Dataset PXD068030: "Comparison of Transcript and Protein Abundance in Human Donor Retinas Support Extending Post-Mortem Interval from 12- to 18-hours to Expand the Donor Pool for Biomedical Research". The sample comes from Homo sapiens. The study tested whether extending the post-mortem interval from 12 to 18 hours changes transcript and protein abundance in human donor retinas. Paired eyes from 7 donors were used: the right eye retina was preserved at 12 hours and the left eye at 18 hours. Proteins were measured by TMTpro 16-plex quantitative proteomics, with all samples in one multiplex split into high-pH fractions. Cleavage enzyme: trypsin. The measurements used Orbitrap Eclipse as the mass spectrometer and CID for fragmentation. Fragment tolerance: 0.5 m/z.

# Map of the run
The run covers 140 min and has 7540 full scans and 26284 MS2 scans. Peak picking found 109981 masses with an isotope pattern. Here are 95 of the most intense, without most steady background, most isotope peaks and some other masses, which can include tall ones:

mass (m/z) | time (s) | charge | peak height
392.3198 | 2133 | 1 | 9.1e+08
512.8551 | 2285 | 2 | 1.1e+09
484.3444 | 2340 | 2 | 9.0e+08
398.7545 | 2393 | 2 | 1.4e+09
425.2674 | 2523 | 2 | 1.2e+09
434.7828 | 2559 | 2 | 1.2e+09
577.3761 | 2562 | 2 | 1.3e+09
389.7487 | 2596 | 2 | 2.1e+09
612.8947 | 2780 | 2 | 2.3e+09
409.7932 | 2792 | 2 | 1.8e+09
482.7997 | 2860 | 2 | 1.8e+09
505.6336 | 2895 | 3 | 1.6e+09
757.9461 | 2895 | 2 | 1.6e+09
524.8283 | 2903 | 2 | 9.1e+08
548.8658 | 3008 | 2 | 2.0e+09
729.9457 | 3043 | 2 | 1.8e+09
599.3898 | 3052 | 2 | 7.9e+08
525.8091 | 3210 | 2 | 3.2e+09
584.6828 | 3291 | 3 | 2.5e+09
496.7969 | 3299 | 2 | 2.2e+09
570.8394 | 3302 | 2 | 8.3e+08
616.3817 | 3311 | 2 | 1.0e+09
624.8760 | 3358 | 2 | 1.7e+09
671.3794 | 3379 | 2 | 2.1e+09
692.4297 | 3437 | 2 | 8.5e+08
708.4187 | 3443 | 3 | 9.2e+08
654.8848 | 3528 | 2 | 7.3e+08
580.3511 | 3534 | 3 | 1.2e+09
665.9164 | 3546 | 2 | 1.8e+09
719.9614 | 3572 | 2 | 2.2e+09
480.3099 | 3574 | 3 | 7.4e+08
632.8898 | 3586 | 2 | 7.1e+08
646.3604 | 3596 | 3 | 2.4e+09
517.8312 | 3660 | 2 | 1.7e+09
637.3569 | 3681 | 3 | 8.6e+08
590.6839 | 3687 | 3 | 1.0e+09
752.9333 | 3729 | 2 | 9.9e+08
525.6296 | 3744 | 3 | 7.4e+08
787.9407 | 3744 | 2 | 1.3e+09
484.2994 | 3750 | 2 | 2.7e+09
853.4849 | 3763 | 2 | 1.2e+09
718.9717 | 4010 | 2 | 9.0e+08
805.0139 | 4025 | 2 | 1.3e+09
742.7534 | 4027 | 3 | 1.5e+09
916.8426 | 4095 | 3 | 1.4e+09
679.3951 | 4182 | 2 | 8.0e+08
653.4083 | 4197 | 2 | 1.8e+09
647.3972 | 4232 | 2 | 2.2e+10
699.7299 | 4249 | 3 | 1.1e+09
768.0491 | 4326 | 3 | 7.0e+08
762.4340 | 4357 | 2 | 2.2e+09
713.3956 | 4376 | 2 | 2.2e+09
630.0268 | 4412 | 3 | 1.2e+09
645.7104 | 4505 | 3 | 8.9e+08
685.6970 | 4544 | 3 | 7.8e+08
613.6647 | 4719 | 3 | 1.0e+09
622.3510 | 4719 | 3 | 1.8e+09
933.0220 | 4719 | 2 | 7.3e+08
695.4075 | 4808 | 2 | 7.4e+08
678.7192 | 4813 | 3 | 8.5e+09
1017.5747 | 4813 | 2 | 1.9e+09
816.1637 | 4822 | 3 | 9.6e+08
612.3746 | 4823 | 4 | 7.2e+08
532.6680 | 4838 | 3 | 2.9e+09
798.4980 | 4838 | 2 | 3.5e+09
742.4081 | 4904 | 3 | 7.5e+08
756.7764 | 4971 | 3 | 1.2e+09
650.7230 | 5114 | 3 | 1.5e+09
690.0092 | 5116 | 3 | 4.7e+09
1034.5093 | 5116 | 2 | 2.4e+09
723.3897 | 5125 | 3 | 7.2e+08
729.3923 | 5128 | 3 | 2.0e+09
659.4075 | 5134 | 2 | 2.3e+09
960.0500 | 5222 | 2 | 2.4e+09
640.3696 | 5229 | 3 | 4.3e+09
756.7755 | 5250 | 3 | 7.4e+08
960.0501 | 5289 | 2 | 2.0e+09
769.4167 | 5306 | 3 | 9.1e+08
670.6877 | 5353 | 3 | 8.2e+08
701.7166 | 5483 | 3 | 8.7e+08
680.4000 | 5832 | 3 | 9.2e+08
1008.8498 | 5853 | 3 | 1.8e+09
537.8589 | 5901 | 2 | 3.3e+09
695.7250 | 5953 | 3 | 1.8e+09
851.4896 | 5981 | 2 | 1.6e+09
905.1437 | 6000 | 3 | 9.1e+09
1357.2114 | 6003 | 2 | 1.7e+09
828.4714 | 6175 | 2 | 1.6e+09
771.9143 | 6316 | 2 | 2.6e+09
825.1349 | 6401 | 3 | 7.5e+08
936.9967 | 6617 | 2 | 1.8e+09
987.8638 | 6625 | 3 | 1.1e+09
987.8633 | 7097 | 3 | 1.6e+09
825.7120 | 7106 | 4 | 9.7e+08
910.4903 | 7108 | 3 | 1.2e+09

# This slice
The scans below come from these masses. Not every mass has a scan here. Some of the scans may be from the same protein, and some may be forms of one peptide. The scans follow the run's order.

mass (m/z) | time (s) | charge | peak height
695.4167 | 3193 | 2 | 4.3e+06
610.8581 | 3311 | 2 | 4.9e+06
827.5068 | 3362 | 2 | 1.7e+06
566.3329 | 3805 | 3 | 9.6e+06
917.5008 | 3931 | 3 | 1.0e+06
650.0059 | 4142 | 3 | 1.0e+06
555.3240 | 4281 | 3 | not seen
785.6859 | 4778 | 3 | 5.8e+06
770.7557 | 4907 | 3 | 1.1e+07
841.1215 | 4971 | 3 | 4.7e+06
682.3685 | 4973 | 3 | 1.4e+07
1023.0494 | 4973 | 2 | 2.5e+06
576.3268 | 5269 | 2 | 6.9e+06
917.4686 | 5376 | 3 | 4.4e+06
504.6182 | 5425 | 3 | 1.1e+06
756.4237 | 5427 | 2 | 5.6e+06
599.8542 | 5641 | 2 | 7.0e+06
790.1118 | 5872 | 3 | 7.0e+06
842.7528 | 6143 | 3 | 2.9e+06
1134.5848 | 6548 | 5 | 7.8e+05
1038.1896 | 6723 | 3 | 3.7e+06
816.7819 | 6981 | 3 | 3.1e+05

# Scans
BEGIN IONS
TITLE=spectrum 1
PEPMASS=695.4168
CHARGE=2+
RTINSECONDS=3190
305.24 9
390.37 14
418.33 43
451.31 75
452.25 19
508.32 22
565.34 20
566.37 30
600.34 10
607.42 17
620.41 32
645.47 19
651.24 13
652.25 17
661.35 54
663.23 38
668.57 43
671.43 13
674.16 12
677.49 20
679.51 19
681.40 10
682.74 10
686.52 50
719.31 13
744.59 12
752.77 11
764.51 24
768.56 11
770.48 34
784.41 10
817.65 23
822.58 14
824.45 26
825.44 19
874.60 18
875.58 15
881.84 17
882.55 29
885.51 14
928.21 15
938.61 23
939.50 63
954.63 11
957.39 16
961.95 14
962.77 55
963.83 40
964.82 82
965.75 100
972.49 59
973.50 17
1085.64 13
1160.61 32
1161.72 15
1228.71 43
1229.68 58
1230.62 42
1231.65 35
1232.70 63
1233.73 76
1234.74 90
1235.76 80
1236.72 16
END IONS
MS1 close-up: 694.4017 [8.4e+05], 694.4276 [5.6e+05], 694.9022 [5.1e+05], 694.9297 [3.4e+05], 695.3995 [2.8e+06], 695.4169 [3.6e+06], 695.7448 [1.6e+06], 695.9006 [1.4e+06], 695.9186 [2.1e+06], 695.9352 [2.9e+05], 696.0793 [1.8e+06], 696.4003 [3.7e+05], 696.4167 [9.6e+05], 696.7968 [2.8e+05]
Putative peptide: unknown

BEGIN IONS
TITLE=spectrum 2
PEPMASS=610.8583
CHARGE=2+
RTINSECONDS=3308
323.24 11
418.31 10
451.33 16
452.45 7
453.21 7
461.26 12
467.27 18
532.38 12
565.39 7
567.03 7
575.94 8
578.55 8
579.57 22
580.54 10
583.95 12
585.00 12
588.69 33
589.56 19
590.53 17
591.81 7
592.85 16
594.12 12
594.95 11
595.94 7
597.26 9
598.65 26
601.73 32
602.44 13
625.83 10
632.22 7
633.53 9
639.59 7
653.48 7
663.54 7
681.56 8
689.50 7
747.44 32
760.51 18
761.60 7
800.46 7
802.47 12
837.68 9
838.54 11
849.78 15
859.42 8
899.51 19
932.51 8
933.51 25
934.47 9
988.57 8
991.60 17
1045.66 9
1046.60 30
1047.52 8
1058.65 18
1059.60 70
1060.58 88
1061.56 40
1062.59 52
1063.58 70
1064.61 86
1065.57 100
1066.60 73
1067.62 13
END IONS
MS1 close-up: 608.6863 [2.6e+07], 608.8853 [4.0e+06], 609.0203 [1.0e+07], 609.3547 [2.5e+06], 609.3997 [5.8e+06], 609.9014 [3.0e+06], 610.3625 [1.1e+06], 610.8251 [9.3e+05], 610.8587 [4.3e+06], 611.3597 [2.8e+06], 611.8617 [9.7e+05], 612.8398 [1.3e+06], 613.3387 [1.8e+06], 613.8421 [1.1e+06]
Putative peptide: (+304.21)-GVATNWLR (strong)
From: NADPH--cytochrome P450 reductase (POR, P16435)
Annotation: 461.26: b2+; 532.38: b3+; 601.73: precursor-H2O++; 633.53: b4+; 689.50: y5+; 747.44: b5+; 760.51: y6+; 761.60: y6+ 13C; 859.42: y7+; 933.51: b6+; 934.47: b6+ 13C; 1046.60: b7+; 1047.52: b7+ 13C

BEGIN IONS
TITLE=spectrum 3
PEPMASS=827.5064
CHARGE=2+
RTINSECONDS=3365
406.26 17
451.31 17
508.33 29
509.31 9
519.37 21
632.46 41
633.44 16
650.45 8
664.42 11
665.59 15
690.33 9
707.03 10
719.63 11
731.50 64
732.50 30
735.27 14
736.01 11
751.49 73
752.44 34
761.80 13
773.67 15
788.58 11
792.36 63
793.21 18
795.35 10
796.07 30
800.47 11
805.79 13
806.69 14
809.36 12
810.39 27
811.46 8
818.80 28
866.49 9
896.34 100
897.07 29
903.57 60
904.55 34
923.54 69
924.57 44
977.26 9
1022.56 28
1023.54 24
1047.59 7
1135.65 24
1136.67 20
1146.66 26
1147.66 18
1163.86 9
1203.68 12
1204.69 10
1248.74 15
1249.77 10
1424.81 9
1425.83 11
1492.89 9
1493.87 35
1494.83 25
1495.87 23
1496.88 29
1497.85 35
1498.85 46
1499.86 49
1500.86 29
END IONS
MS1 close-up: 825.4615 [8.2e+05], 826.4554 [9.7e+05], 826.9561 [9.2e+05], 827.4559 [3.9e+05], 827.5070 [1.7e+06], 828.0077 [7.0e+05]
Putative peptide: (+304.21)-TILVGDSGVGK(+304.21) (very strong)
From: a variant or close relative of Ras-related protein Rab-1B (RAB1B, Q9H0U4)
Annotation: 406.26: b1+; 451.31: y1+; 508.33: y2+; 509.31: y2+ 13C; 519.37: b2+; 632.46: b3+; 633.44: b3+ 13C; 664.42: y4+; 731.50: b4+; 732.50: b4+ 13C; 751.49: y5+; 752.44: y5+ 13C; 788.58: b5+; 818.80: precursor-H2O++; 866.49: y6+; 903.57: b6+; 904.55: b6+ 13C; 923.54: y7+; 924.57: y7+ 13C; 1022.56: y8+; 1047.59: b8+; 1135.65: y9+; 1136.67: y9+ 13C; 1146.66: b9+; 1147.66: b9+ 13C; 1203.68: b10+; 1204.69: b10+ 13C; 1248.74: y10+; 1249.77: y10+ 13C

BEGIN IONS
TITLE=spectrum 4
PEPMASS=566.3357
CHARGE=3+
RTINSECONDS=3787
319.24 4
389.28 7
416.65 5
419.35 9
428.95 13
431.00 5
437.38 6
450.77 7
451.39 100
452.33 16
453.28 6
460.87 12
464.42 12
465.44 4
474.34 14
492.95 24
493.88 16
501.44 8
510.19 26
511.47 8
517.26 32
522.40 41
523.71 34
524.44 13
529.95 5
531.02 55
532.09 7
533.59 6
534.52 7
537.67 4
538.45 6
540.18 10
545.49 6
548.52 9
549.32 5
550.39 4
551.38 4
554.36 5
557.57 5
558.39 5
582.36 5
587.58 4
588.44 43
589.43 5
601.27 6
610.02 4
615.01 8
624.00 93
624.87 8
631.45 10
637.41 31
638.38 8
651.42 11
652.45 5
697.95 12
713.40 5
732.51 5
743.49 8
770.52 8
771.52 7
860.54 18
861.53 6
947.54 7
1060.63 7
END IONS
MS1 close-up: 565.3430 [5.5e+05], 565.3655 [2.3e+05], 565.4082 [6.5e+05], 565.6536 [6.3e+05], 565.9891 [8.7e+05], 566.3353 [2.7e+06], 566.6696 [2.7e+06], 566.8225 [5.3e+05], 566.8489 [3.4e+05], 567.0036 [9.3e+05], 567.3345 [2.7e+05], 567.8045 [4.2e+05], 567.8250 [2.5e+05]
Putative peptide: (+304.21)-NVITQWEAK(+304.21) (very strong)
From: G kinase-anchoring protein 1 (GKAP1, Q5VSY0)
Annotation: 419.35: b1+ or y4++; 451.39: y1+; 452.33: y1+ 13C; 474.34: y5-H2O++; 522.40: y2+; 523.71: b6++; 588.44: b7++; 615.01: b8-H2O++; 624.00: b8++; 631.45: b3+; 651.42: y3+; 652.45: y3+ 13C; 732.51: b4+; 860.54: b5+; 861.53: b5+ 13C; 947.54: y5-H2O+

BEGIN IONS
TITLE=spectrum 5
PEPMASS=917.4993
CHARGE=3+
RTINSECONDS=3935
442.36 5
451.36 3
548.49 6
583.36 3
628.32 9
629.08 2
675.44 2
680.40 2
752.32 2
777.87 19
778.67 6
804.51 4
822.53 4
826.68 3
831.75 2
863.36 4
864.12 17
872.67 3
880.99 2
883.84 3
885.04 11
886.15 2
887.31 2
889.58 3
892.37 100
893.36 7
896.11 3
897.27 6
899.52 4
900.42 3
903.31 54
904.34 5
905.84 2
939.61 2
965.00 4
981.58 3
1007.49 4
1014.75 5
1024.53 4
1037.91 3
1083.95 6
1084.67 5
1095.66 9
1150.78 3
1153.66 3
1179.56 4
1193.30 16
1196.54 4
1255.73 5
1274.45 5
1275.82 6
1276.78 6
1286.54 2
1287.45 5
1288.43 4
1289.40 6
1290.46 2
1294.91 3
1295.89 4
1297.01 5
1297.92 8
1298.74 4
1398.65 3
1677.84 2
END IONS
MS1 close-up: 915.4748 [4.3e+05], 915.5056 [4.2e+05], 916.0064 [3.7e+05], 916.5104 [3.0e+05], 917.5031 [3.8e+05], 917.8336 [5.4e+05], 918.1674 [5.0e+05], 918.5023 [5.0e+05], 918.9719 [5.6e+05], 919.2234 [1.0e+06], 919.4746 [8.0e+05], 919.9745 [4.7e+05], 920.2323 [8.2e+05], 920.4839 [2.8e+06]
Putative peptide: (+304.21)-N(+0.98)FRVSDGDWIC(+57.02)PDK(+304.21)K(+304.21) (weak) / (+304.21)-NFR(+0.98)VSDGDWIC(+57.02)PDK(+304.21)K(+304.21) (weak)
These differ only in where the modification sits.
From: Zinc finger Ran-binding domain-containing protein 2 (ZRANB2, O95218)
Annotation (first sequence): 451.36: y1+; 628.32: y5++; 777.87: y7++ or y14+++; 804.51: b4-H2O+; 822.53: b4+; 864.12: y9++; 892.37: b5-NH3+; 893.36: b5-NH3+ 13C; 965.00: y11++; 981.58: y3-NH3+; 1007.49: b6-NH3+; 1014.75: y12++; 1024.53: b6+; 1095.66: y4+; 1150.78: b14++; 1196.54: b8+; 1255.73: y5+

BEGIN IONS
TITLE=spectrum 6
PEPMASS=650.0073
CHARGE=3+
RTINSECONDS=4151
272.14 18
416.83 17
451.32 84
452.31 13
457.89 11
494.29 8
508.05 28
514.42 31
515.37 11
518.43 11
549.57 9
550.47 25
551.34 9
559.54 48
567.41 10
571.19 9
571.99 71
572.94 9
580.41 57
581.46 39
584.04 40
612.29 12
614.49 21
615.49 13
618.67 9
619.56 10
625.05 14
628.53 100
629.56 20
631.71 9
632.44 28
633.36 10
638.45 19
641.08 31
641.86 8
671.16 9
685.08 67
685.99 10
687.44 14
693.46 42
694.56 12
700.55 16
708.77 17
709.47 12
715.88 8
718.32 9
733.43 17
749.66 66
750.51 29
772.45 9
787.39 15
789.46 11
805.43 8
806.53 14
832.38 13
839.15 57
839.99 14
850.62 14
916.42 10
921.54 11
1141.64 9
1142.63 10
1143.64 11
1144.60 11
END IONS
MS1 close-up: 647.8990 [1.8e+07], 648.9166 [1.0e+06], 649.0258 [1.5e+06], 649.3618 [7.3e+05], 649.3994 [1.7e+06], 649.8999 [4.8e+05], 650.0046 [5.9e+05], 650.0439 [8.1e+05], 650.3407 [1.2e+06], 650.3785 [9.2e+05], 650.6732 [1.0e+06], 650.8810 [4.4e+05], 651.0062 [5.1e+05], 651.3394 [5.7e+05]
Putative peptide: (+304.21)-WQNVSLESWNQPR (strong)
From: Junctional cadherin 5-associated protein (JCAD, Q9P266)
Annotation: 272.14: y2+; 508.05: b6-H2O++; 514.42: y4+; 619.56: b2+; 625.05: b8++; 700.55: y5+; 718.32: b9++; 733.43: b3+; 787.39: y6+; 832.38: b4+; 839.15: b11++; 916.42: y7+

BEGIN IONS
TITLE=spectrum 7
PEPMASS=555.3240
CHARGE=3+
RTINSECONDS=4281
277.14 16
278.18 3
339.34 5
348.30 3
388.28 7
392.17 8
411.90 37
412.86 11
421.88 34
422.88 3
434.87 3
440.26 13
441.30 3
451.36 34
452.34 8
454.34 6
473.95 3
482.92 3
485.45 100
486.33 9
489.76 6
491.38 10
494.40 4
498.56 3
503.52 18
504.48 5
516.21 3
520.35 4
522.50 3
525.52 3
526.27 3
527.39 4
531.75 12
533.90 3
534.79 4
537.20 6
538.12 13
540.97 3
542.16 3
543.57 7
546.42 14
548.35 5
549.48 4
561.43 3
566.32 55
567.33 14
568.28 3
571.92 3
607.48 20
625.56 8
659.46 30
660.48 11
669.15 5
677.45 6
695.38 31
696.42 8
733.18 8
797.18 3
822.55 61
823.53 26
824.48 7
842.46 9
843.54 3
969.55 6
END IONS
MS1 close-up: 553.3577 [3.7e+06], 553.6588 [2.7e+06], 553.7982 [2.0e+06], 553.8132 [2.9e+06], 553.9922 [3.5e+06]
Putative peptide: (+304.21)-AVALYFEDK(+304.21) (very strong)
From: E3 ubiquitin-protein ligase TRIM33 (TRIM33, Q9UPN9)
Annotation: 411.90: b5++; 421.88: y4++; 451.36: y1+; 452.34: y1+ 13C; 485.45: b6++; 503.52: y5++; 546.42: b3+; 548.35: y2-H2O+; 566.32: y2+; 567.33: y2+ 13C; 607.48: b8++; 659.46: b4+; 660.48: b4+ 13C; 677.45: y3-H2O+; 695.38: y3+; 696.42: y3+ 13C; 822.55: b5+; 823.53: b5+ 13C; 842.46: y4+; 843.54: y4+ 13C; 969.55: b6+

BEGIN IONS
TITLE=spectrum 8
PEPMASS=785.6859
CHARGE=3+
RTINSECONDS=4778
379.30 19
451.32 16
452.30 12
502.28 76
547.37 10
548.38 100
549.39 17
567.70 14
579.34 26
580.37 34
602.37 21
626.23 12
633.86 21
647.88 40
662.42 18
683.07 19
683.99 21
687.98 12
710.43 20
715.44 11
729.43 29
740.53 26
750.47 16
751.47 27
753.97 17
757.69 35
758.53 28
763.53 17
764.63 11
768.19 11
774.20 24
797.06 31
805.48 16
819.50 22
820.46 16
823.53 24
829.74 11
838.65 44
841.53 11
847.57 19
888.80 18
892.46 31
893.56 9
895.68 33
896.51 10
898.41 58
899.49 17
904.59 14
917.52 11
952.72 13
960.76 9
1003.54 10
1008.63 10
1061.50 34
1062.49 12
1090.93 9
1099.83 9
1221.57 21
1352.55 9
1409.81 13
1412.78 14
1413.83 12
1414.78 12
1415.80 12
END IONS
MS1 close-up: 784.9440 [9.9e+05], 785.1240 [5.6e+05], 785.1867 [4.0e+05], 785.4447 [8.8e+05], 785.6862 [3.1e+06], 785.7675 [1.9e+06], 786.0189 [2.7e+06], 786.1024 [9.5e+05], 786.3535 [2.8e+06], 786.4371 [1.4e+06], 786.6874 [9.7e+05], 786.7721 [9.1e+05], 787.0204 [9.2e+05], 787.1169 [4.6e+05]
Putative peptide: (+304.21)-VTHDMDMC(+57.02)YGMMGSLFR (very strong)
From: Cytosolic purine 5'-nucleotidase (NT5C2, P49902)
Annotation: 379.30: b4++; 502.28: b6++; 567.70: b7++; 579.34: y5+; 647.88: b8++; 710.43: y6+; 729.43: b9++ or a4+; 757.69: b10++; 823.53: b11++; 841.53: y7+; 888.80: b12++; 898.41: y8+; 899.49: y8+ 13C; 917.52: b13++; 1003.54: b6+; 1008.63: b15-H2O++; 1061.50: y9+; 1062.49: y9+ 13C; 1090.93: b16++; 1221.57: y10+; 1352.55: y11+

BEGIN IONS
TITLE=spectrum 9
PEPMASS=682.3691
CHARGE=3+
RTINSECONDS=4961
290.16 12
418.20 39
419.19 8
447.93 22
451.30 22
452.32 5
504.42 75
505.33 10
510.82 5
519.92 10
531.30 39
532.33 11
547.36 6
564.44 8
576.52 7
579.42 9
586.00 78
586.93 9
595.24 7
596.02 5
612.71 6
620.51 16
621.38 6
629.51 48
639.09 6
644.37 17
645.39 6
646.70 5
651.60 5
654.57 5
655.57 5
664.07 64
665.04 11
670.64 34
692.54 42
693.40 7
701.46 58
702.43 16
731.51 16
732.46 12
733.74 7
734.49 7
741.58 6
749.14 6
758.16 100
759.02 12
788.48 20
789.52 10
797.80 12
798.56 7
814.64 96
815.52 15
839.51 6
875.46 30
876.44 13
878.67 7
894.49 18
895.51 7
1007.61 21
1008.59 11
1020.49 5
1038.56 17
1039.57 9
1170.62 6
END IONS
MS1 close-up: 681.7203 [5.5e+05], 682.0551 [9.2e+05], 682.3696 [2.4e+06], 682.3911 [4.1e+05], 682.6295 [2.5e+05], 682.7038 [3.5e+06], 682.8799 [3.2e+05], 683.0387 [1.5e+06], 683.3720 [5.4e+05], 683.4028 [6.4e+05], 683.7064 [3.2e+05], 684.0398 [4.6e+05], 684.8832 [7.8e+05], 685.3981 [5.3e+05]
Putative peptide: (+304.21)-SLPEYLYSSGLLQDR (very strong)
From: Acyl-coenzyme A thioesterase MBLAC2 (MBLAC2, Q68D91)
Annotation: 290.16: y2+; 418.20: y3+; 419.19: y3+ 13C; 447.93: b5++; 504.42: b6++; 510.82: y9-H2O++; 519.92: y9++; 531.30: y4+; 532.33: y4+ 13C; 576.52: y10++; 586.00: b7++; 620.51: b8-H2O++; 629.51: b8++; 644.37: y5+; 645.39: y5+ 13C; 664.07: b9-H2O++; 692.54: b10-H2O++; 701.46: y6+; 702.43: y6+ 13C; 731.51: b4+; 758.16: b11++; 788.48: y7+; 789.52: y7+ 13C; 814.64: b12++; 875.46: y8+; 876.44: y8+ 13C; 878.67: b13++; 894.49: b5+; 895.51: b5+ 13C; 1007.61: b6+; 1008.59: b6+ 13C; 1020.49: y9-H2O+; 1038.56: y9+; 1039.57: y9+ 13C; 1170.62: b7+

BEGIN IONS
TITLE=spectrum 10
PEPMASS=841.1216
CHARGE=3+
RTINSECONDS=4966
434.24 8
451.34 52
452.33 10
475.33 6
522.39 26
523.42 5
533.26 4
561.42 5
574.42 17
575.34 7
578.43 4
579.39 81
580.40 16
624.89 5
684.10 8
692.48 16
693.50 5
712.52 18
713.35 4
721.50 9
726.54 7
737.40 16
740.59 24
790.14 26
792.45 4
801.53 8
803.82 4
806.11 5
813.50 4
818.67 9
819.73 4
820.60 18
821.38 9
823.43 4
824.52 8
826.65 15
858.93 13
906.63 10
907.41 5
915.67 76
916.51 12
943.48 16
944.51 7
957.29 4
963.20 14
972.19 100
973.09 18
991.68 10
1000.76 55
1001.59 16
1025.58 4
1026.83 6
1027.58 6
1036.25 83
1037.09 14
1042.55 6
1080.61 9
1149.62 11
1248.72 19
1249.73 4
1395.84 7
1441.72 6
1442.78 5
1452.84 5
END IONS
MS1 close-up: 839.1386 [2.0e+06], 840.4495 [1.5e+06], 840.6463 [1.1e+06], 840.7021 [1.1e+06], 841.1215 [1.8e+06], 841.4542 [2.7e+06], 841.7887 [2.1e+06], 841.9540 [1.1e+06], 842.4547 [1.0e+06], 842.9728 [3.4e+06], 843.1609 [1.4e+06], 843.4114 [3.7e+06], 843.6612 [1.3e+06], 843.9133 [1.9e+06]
Putative peptide: (+304.21)-GIVYSGGSSDTIC(+57.02)DLLGAK(+304.21) (very strong)
From: Cytosolic purine 5'-nucleotidase (NT5C2, P49902)
Annotation: 434.24: y1-NH3+; 451.34: y1+; 452.33: y1+ 13C; 475.33: b2+; 522.39: y2+; 523.42: y2+ 13C; 561.42: y3-H2O+; 574.42: b3+; 575.34: b3+ 13C; 579.39: y3+; 580.40: y3+ 13C; 692.48: y4+; 693.50: y4+ 13C; 712.52: b12-H2O++; 721.50: b12++; 737.40: b4+; 801.53: b13++; 824.52: b5+; 858.93: b14++; 906.63: b15-H2O++; 915.67: b15++; 963.20: b16-H2O++; 972.19: b16++; 991.68: b17-H2O++; 1000.76: b17++; 1025.58: b8+; 1036.25: b18++; 1080.61: y7+; 1441.72: b12+; 1442.78: b12+ 13C

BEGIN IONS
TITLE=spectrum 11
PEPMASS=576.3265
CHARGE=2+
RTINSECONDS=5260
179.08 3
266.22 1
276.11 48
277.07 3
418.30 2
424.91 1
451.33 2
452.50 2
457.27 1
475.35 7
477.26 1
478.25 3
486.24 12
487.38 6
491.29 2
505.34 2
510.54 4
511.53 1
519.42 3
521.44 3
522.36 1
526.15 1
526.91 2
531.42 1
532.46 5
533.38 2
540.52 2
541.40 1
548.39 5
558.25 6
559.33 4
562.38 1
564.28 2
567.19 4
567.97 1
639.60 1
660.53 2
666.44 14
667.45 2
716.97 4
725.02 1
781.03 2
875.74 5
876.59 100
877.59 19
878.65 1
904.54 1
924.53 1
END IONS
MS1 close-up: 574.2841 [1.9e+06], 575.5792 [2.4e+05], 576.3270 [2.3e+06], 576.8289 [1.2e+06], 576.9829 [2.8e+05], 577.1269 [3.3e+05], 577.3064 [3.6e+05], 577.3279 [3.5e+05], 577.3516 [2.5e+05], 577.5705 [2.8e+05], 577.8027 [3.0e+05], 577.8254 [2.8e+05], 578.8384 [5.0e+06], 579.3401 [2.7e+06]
Putative peptide: (+304.21)-LTFPLPC(+57.02) (strong)
From: DCC-interacting protein 13-alpha (APPL1, Q9UKG1)
Annotation: 179.08: y1+; 276.11: y2+; 418.30: b1+; 486.24: y4+; 519.42: b2+; 666.44: b3+; 667.45: b3+ 13C; 876.59: b5+; 877.59: b5+ 13C

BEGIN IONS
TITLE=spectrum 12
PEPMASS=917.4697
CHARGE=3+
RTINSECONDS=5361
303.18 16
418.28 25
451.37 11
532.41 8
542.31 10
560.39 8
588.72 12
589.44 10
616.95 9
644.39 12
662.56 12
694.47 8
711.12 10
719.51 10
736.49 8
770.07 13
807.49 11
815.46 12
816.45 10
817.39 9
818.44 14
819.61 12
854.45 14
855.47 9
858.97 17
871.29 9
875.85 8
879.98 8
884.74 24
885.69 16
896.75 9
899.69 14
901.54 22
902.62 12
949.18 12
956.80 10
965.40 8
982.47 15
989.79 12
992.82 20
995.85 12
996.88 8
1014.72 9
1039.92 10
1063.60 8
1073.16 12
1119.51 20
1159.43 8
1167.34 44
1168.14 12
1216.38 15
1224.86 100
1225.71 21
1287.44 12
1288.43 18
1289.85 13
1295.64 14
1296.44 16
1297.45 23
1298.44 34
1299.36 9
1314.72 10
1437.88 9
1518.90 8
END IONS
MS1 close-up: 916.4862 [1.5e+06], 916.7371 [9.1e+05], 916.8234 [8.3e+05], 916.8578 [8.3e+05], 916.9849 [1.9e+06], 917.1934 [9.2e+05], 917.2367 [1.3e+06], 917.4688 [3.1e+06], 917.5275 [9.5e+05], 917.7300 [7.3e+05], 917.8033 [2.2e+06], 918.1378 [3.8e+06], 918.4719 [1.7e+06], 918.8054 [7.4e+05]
Putative peptide: (+304.21)-IPEYQQLLNDIHQC(+57.02)YLDQR (very strong)
From: Conserved oligomeric Golgi complex subunit 3 (COG3, Q96JB2)
Annotation: 303.18: y2+; 418.28: b1+ or y3+; 532.41: b6++; 560.39: y8++; 616.95: y9++; 644.39: b3+; 694.47: y5+; 807.49: b4+; 854.45: y6+; 855.47: y6+ 13C; 875.85: b12-H2O++; 949.18: b13++; 965.40: y7-NH3+; 982.47: y7+; 1063.60: b6+; 1119.51: y8+; 1167.34: b16++ or y18++; 1224.86: b17++; 1289.85: b8+; 1518.90: b10+

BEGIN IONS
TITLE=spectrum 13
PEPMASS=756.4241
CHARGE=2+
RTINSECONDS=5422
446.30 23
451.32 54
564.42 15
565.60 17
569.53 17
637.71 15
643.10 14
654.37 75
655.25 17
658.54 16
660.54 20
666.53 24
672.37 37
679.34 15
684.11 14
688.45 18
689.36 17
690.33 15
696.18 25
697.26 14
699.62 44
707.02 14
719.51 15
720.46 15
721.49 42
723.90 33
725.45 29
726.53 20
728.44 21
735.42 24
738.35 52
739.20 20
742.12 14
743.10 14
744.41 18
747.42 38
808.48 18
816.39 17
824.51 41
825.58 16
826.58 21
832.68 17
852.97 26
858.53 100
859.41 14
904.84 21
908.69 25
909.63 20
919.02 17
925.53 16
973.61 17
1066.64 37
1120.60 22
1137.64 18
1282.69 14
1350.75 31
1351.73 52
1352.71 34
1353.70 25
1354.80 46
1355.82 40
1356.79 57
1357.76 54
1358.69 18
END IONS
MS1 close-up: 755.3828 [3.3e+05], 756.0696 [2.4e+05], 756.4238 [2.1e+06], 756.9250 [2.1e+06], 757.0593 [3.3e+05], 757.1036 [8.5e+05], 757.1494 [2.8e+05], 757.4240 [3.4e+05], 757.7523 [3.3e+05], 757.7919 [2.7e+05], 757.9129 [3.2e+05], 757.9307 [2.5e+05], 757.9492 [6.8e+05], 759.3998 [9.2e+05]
Putative peptide: (+304.21)-SFDAVLEALSR (very strong)
From: Coiled-coil and C2 domain-containing protein 1A (CC2D1A, Q6P1N0)
Annotation: 446.30: y4+; 654.37: b3+; 655.25: b3+ 13C; 688.45: y6+; 725.45: b4+; 747.42: precursor-H2O++; 824.51: b5+; 825.58: b5+ 13C; 858.53: y8+; 859.41: y8+ 13C; 973.61: y9+; 1066.64: b7+; 1120.60: y10+; 1137.64: b8+

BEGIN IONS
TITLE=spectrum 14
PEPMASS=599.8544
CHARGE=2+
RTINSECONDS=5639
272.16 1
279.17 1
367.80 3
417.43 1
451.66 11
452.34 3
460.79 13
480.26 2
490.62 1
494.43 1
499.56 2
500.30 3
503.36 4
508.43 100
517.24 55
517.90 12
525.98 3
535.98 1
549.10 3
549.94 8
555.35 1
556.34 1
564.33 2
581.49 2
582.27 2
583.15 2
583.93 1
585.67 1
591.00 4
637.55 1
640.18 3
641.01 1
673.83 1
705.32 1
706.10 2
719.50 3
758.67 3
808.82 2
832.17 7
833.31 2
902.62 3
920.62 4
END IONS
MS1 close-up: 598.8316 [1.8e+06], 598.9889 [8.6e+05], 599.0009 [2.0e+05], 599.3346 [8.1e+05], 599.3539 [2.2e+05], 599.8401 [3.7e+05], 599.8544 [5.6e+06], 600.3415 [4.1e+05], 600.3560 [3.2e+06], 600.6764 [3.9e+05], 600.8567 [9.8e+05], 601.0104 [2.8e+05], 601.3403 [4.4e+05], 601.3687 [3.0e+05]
Putative peptide: (+304.21)-STLINSLF (moderate)
From: Septin-2 (SEPTIN2, Q15019) (or a close relative), if the peptide is right
Annotation: 591.00: precursor-H2O++; 719.50: b4+; 902.62: b6-H2O+; 920.62: b6+

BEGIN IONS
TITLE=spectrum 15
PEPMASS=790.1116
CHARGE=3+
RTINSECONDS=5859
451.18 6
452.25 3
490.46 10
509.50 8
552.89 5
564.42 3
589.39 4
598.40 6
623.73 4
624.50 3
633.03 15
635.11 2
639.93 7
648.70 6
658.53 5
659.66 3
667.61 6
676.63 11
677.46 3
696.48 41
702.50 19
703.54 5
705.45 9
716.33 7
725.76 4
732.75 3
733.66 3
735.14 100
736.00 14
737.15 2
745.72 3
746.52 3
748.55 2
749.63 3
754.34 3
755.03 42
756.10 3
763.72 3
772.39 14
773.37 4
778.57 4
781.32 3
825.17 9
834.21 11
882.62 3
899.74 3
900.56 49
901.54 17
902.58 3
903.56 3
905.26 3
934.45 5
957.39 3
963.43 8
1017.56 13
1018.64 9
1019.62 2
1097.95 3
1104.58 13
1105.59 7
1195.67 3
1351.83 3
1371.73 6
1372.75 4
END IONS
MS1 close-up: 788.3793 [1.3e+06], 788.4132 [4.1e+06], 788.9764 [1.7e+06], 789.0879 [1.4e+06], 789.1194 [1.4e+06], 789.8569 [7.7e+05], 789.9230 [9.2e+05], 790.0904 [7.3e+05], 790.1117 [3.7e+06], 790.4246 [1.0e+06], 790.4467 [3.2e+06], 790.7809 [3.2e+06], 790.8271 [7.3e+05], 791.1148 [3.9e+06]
Putative peptide: (+304.21)-GINLPTPPGLSPGDLDVFVR (strong)
From: Coiled-coil and C2 domain-containing protein 1A (CC2D1A, Q6P1N0)
Annotation: 509.50: y9++; 552.89: y10++; 589.39: b3+; 633.03: b10++; 676.63: b11++; 702.50: b4+; 703.54: b4+ 13C; 735.14: y14++; 748.55: y6+; 825.17: y16-H2O++; 834.21: y16++; 900.56: b6+; 901.54: b6+ 13C; 1017.56: y9+; 1018.64: y9+ 13C; 1104.58: y10+; 1105.59: y10+ 13C; 1351.83: b11+; 1371.73: y13+; 1372.75: y13+ 13C

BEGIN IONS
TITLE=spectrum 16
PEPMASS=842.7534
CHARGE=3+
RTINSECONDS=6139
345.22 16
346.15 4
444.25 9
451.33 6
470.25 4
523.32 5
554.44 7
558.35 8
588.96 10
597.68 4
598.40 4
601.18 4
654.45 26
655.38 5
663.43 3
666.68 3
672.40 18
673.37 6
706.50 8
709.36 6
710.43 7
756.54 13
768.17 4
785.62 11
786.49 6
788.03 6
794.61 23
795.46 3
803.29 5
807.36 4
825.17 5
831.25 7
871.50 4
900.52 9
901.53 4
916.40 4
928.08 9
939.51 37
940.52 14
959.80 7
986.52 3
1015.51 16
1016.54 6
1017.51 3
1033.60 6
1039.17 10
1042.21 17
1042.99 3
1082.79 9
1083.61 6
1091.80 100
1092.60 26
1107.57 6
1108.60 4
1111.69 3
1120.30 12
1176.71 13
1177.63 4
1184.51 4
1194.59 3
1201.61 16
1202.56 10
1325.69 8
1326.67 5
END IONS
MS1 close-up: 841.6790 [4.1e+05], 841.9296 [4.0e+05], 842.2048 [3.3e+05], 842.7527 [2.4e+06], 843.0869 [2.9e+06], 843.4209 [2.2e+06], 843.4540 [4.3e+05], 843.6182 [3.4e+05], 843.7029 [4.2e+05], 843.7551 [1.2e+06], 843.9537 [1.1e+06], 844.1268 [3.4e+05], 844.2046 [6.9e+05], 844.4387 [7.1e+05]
Putative peptide: (+304.21)-AFWETPASMWDDINNVGLR (very strong)
From: Dehydrogenase/reductase SDR family member 1 (DHRS1, Q96LJ7)
Annotation: 345.22: y3+; 444.25: y4+; 523.32: b2+; 558.35: y5+; 654.45: b9-H2O++ or y6-H2O+; 663.43: b9++; 672.40: y6+; 673.37: y6+ 13C; 709.36: b3+; 710.43: y12++; 756.54: b10++; 785.62: y7+ or y14-H2O++; 794.61: y14++; 871.50: b12++; 900.52: y8+; 901.53: y8+ 13C; 928.08: b13++; 939.51: b5+; 940.52: b5+ 13C; 1015.51: y9+; 1016.54: y9+ 13C; 1042.21: b15++; 1082.79: b16-H2O++; 1091.80: b16++; 1107.57: b7+; 1108.60: b7+ 13C; 1120.30: b17++; 1176.71: b18++ or b8-H2O+; 1194.59: b8+; 1201.61: y10+; 1202.56: y10+ 13C; 1325.69: b9+; 1326.67: b9+ 13C

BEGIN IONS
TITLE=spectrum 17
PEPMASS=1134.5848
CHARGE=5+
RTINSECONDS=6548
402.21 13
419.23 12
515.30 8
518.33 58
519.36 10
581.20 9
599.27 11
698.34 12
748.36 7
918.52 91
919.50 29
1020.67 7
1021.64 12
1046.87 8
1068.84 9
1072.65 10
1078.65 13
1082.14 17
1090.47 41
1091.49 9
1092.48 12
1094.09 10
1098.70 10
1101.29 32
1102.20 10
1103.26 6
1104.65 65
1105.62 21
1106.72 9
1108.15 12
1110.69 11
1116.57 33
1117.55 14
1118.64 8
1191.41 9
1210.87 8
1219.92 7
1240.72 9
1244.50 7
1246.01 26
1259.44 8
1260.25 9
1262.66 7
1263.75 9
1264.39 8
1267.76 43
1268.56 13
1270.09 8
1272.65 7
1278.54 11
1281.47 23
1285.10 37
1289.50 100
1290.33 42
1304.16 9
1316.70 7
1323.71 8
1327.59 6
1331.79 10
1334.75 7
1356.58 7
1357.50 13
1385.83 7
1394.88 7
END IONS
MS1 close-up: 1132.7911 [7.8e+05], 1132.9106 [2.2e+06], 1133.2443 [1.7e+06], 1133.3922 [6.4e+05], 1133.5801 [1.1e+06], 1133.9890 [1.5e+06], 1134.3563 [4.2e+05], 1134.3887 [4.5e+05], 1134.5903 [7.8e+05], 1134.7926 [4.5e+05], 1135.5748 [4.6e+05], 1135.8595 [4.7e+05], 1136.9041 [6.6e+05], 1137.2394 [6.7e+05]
Putative peptide: none found

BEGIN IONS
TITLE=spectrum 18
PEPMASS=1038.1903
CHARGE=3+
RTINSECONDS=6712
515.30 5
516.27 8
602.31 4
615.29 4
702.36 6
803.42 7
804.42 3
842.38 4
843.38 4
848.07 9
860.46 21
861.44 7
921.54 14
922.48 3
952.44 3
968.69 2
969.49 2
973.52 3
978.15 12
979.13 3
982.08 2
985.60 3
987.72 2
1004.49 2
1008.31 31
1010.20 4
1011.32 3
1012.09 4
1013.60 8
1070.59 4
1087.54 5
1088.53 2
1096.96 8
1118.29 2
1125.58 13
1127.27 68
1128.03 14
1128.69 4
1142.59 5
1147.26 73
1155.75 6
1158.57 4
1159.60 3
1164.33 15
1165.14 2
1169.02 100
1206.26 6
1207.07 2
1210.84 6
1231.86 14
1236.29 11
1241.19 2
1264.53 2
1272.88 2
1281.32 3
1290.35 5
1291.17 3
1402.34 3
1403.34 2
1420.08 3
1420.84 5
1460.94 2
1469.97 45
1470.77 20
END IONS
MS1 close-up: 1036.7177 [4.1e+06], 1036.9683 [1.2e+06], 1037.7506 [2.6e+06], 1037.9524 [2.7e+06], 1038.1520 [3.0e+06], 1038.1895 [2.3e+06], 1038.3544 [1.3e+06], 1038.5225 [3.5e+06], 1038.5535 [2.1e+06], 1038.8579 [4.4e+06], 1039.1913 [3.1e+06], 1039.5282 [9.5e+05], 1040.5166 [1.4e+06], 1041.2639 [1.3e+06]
Putative peptide: (+304.21)-M(+15.99)GSENLNEQLEEFLANIGTSVQNVR (strong)
From: DCC-interacting protein 13-alpha (APPL1, Q9UKG1)
Annotation: 516.27: y4+; 615.29: y5+; 702.36: y6+; 803.42: y7+; 804.42: y7+ 13C; 848.07: b12++; 860.46: y8+; 861.44: y8+ 13C; 921.54: b13++; 952.44: b6+; 973.52: y9+; 978.15: b14++; 1013.60: b15++; 1087.54: y10+; 1088.53: y10+ 13C; 1127.27: b17++; 1155.75: b18++; 1158.57: y11+; 1159.60: y11+ 13C; 1206.26: b19++; 1469.97: b24++

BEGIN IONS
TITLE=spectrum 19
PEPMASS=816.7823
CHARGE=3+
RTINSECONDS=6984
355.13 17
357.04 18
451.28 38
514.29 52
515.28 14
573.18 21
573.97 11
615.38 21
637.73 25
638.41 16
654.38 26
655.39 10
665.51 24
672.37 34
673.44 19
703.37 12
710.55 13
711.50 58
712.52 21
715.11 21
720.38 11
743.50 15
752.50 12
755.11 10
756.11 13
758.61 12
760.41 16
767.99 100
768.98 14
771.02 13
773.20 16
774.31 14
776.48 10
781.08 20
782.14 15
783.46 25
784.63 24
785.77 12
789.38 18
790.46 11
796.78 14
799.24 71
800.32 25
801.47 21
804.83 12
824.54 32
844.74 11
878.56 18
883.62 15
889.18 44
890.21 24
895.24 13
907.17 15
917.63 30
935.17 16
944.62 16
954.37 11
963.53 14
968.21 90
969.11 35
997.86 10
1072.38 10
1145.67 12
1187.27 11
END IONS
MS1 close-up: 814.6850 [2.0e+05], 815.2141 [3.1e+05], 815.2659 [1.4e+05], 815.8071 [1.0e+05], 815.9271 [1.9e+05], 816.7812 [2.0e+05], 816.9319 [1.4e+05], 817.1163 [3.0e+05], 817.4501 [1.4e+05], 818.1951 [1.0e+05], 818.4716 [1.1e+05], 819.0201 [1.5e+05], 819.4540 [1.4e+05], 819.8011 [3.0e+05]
Putative peptide: (+304.21)-LNSNN(+0.98)ALIEFLLEGTPEIR (weak) / (+304.21)-LNSN(+0.98)NALIEFLLEGTPEIR (very weak) / (+304.21)-LN(+0.98)SNNALIEFLLEGTPEIR (very weak)
These differ only in where the modification sits.
From: Conserved oligomeric Golgi complex subunit 3 (COG3, Q96JB2)
Annotation (first sequence): 514.29: y4+; 515.28: y4+ 13C; 615.38: y5+; 654.38: y6-H2O+; 655.39: y6-H2O+ 13C; 672.37: y6+; 673.44: y6+ 13C; 711.50: b10++; 767.99: b11++; 783.46: y7-H2O+; 824.54: b12++; 889.18: b13++; 917.63: b14++; 968.21: b15++; 1145.67: b8+

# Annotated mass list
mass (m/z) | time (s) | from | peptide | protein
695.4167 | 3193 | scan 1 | unknown | -
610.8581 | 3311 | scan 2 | (+304.21)-GVATNWLR | POR
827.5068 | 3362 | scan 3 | (+304.21)-TILVGDSGVGK(+304.21) | a variant or close relative of RAB1B
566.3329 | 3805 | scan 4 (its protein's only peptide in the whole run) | (+304.21)-NVITQWEAK(+304.21) | GKAP1 (rests on one peptide)
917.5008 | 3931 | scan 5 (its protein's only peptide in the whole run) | (+304.21)-N(+0.98)FRVSDGDWIC(+57.02)PDK(+304.21)K(+304.21) (site uncertain) | ZRANB2 (rests on one peptide)
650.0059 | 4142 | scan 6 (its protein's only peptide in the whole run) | (+304.21)-WQNVSLESWNQPR | JCAD (rests on one peptide)
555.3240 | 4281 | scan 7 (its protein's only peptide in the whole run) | (+304.21)-AVALYFEDK(+304.21) | TRIM33 (rests on one peptide)
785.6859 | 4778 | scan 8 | (+304.21)-VTHDMDMC(+57.02)YGMMGSLFR | NT5C2
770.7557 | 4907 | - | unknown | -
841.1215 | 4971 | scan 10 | (+304.21)-GIVYSGGSSDTIC(+57.02)DLLGAK(+304.21) | NT5C2
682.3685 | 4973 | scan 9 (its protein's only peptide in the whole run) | (+304.21)-SLPEYLYSSGLLQDR | MBLAC2 (rests on one peptide)
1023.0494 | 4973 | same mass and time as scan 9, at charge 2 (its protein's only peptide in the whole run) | (+304.21)-SLPEYLYSSGLLQDR | MBLAC2 (rests on one peptide)
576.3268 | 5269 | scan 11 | (+304.21)-LTFPLPC(+57.02) | APPL1
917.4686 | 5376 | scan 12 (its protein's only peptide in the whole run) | (+304.21)-IPEYQQLLNDIHQC(+57.02)YLDQR | COG3 (rests on one peptide)
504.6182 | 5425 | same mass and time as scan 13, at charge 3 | (+304.21)-SFDAVLEALSR | CC2D1A
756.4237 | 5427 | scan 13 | (+304.21)-SFDAVLEALSR | CC2D1A
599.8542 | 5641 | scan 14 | (+304.21)-STLINSLF (uncertain) | SEPTIN2 (or a close relative), if the peptide is right
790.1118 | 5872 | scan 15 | (+304.21)-GINLPTPPGLSPGDLDVFVR | CC2D1A
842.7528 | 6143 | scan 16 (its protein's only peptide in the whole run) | (+304.21)-AFWETPASMWDDINNVGLR | DHRS1 (rests on one peptide)
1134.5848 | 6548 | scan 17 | unknown | -
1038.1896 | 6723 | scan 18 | (+304.21)-M(+15.99)GSENLNEQLEEFLANIGTSVQNVR | APPL1
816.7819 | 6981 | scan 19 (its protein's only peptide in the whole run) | (+304.21)-LNSNN(+0.98)ALIEFLLEGTPEIR (site uncertain) | COG3 (rests on one peptide)

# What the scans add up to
- Scans 8 and 10: 2 peptides of Cytosolic purine 5'-nucleotidase (NT5C2, P49902). These scans cover residues 324-342 and 426-442 of its 561 residues.
- Scans 11 and 18: 2 peptides of DCC-interacting protein 13-alpha (APPL1, Q9UKG1). These scans cover residues 213-237 and 564-570 of its 709 residues.
- Scans 12 and 19: 2 peptides of Conserved oligomeric Golgi complex subunit 3 (COG3, Q96JB2). These scans cover residues 321-339 and 661-679 of its 828 residues.
- Scans 13 and 15: 2 peptides of Coiled-coil and C2 domain-containing protein 1A (CC2D1A, Q6P1N0). These scans cover residues 292-302 and 664-683 of its 951 residues.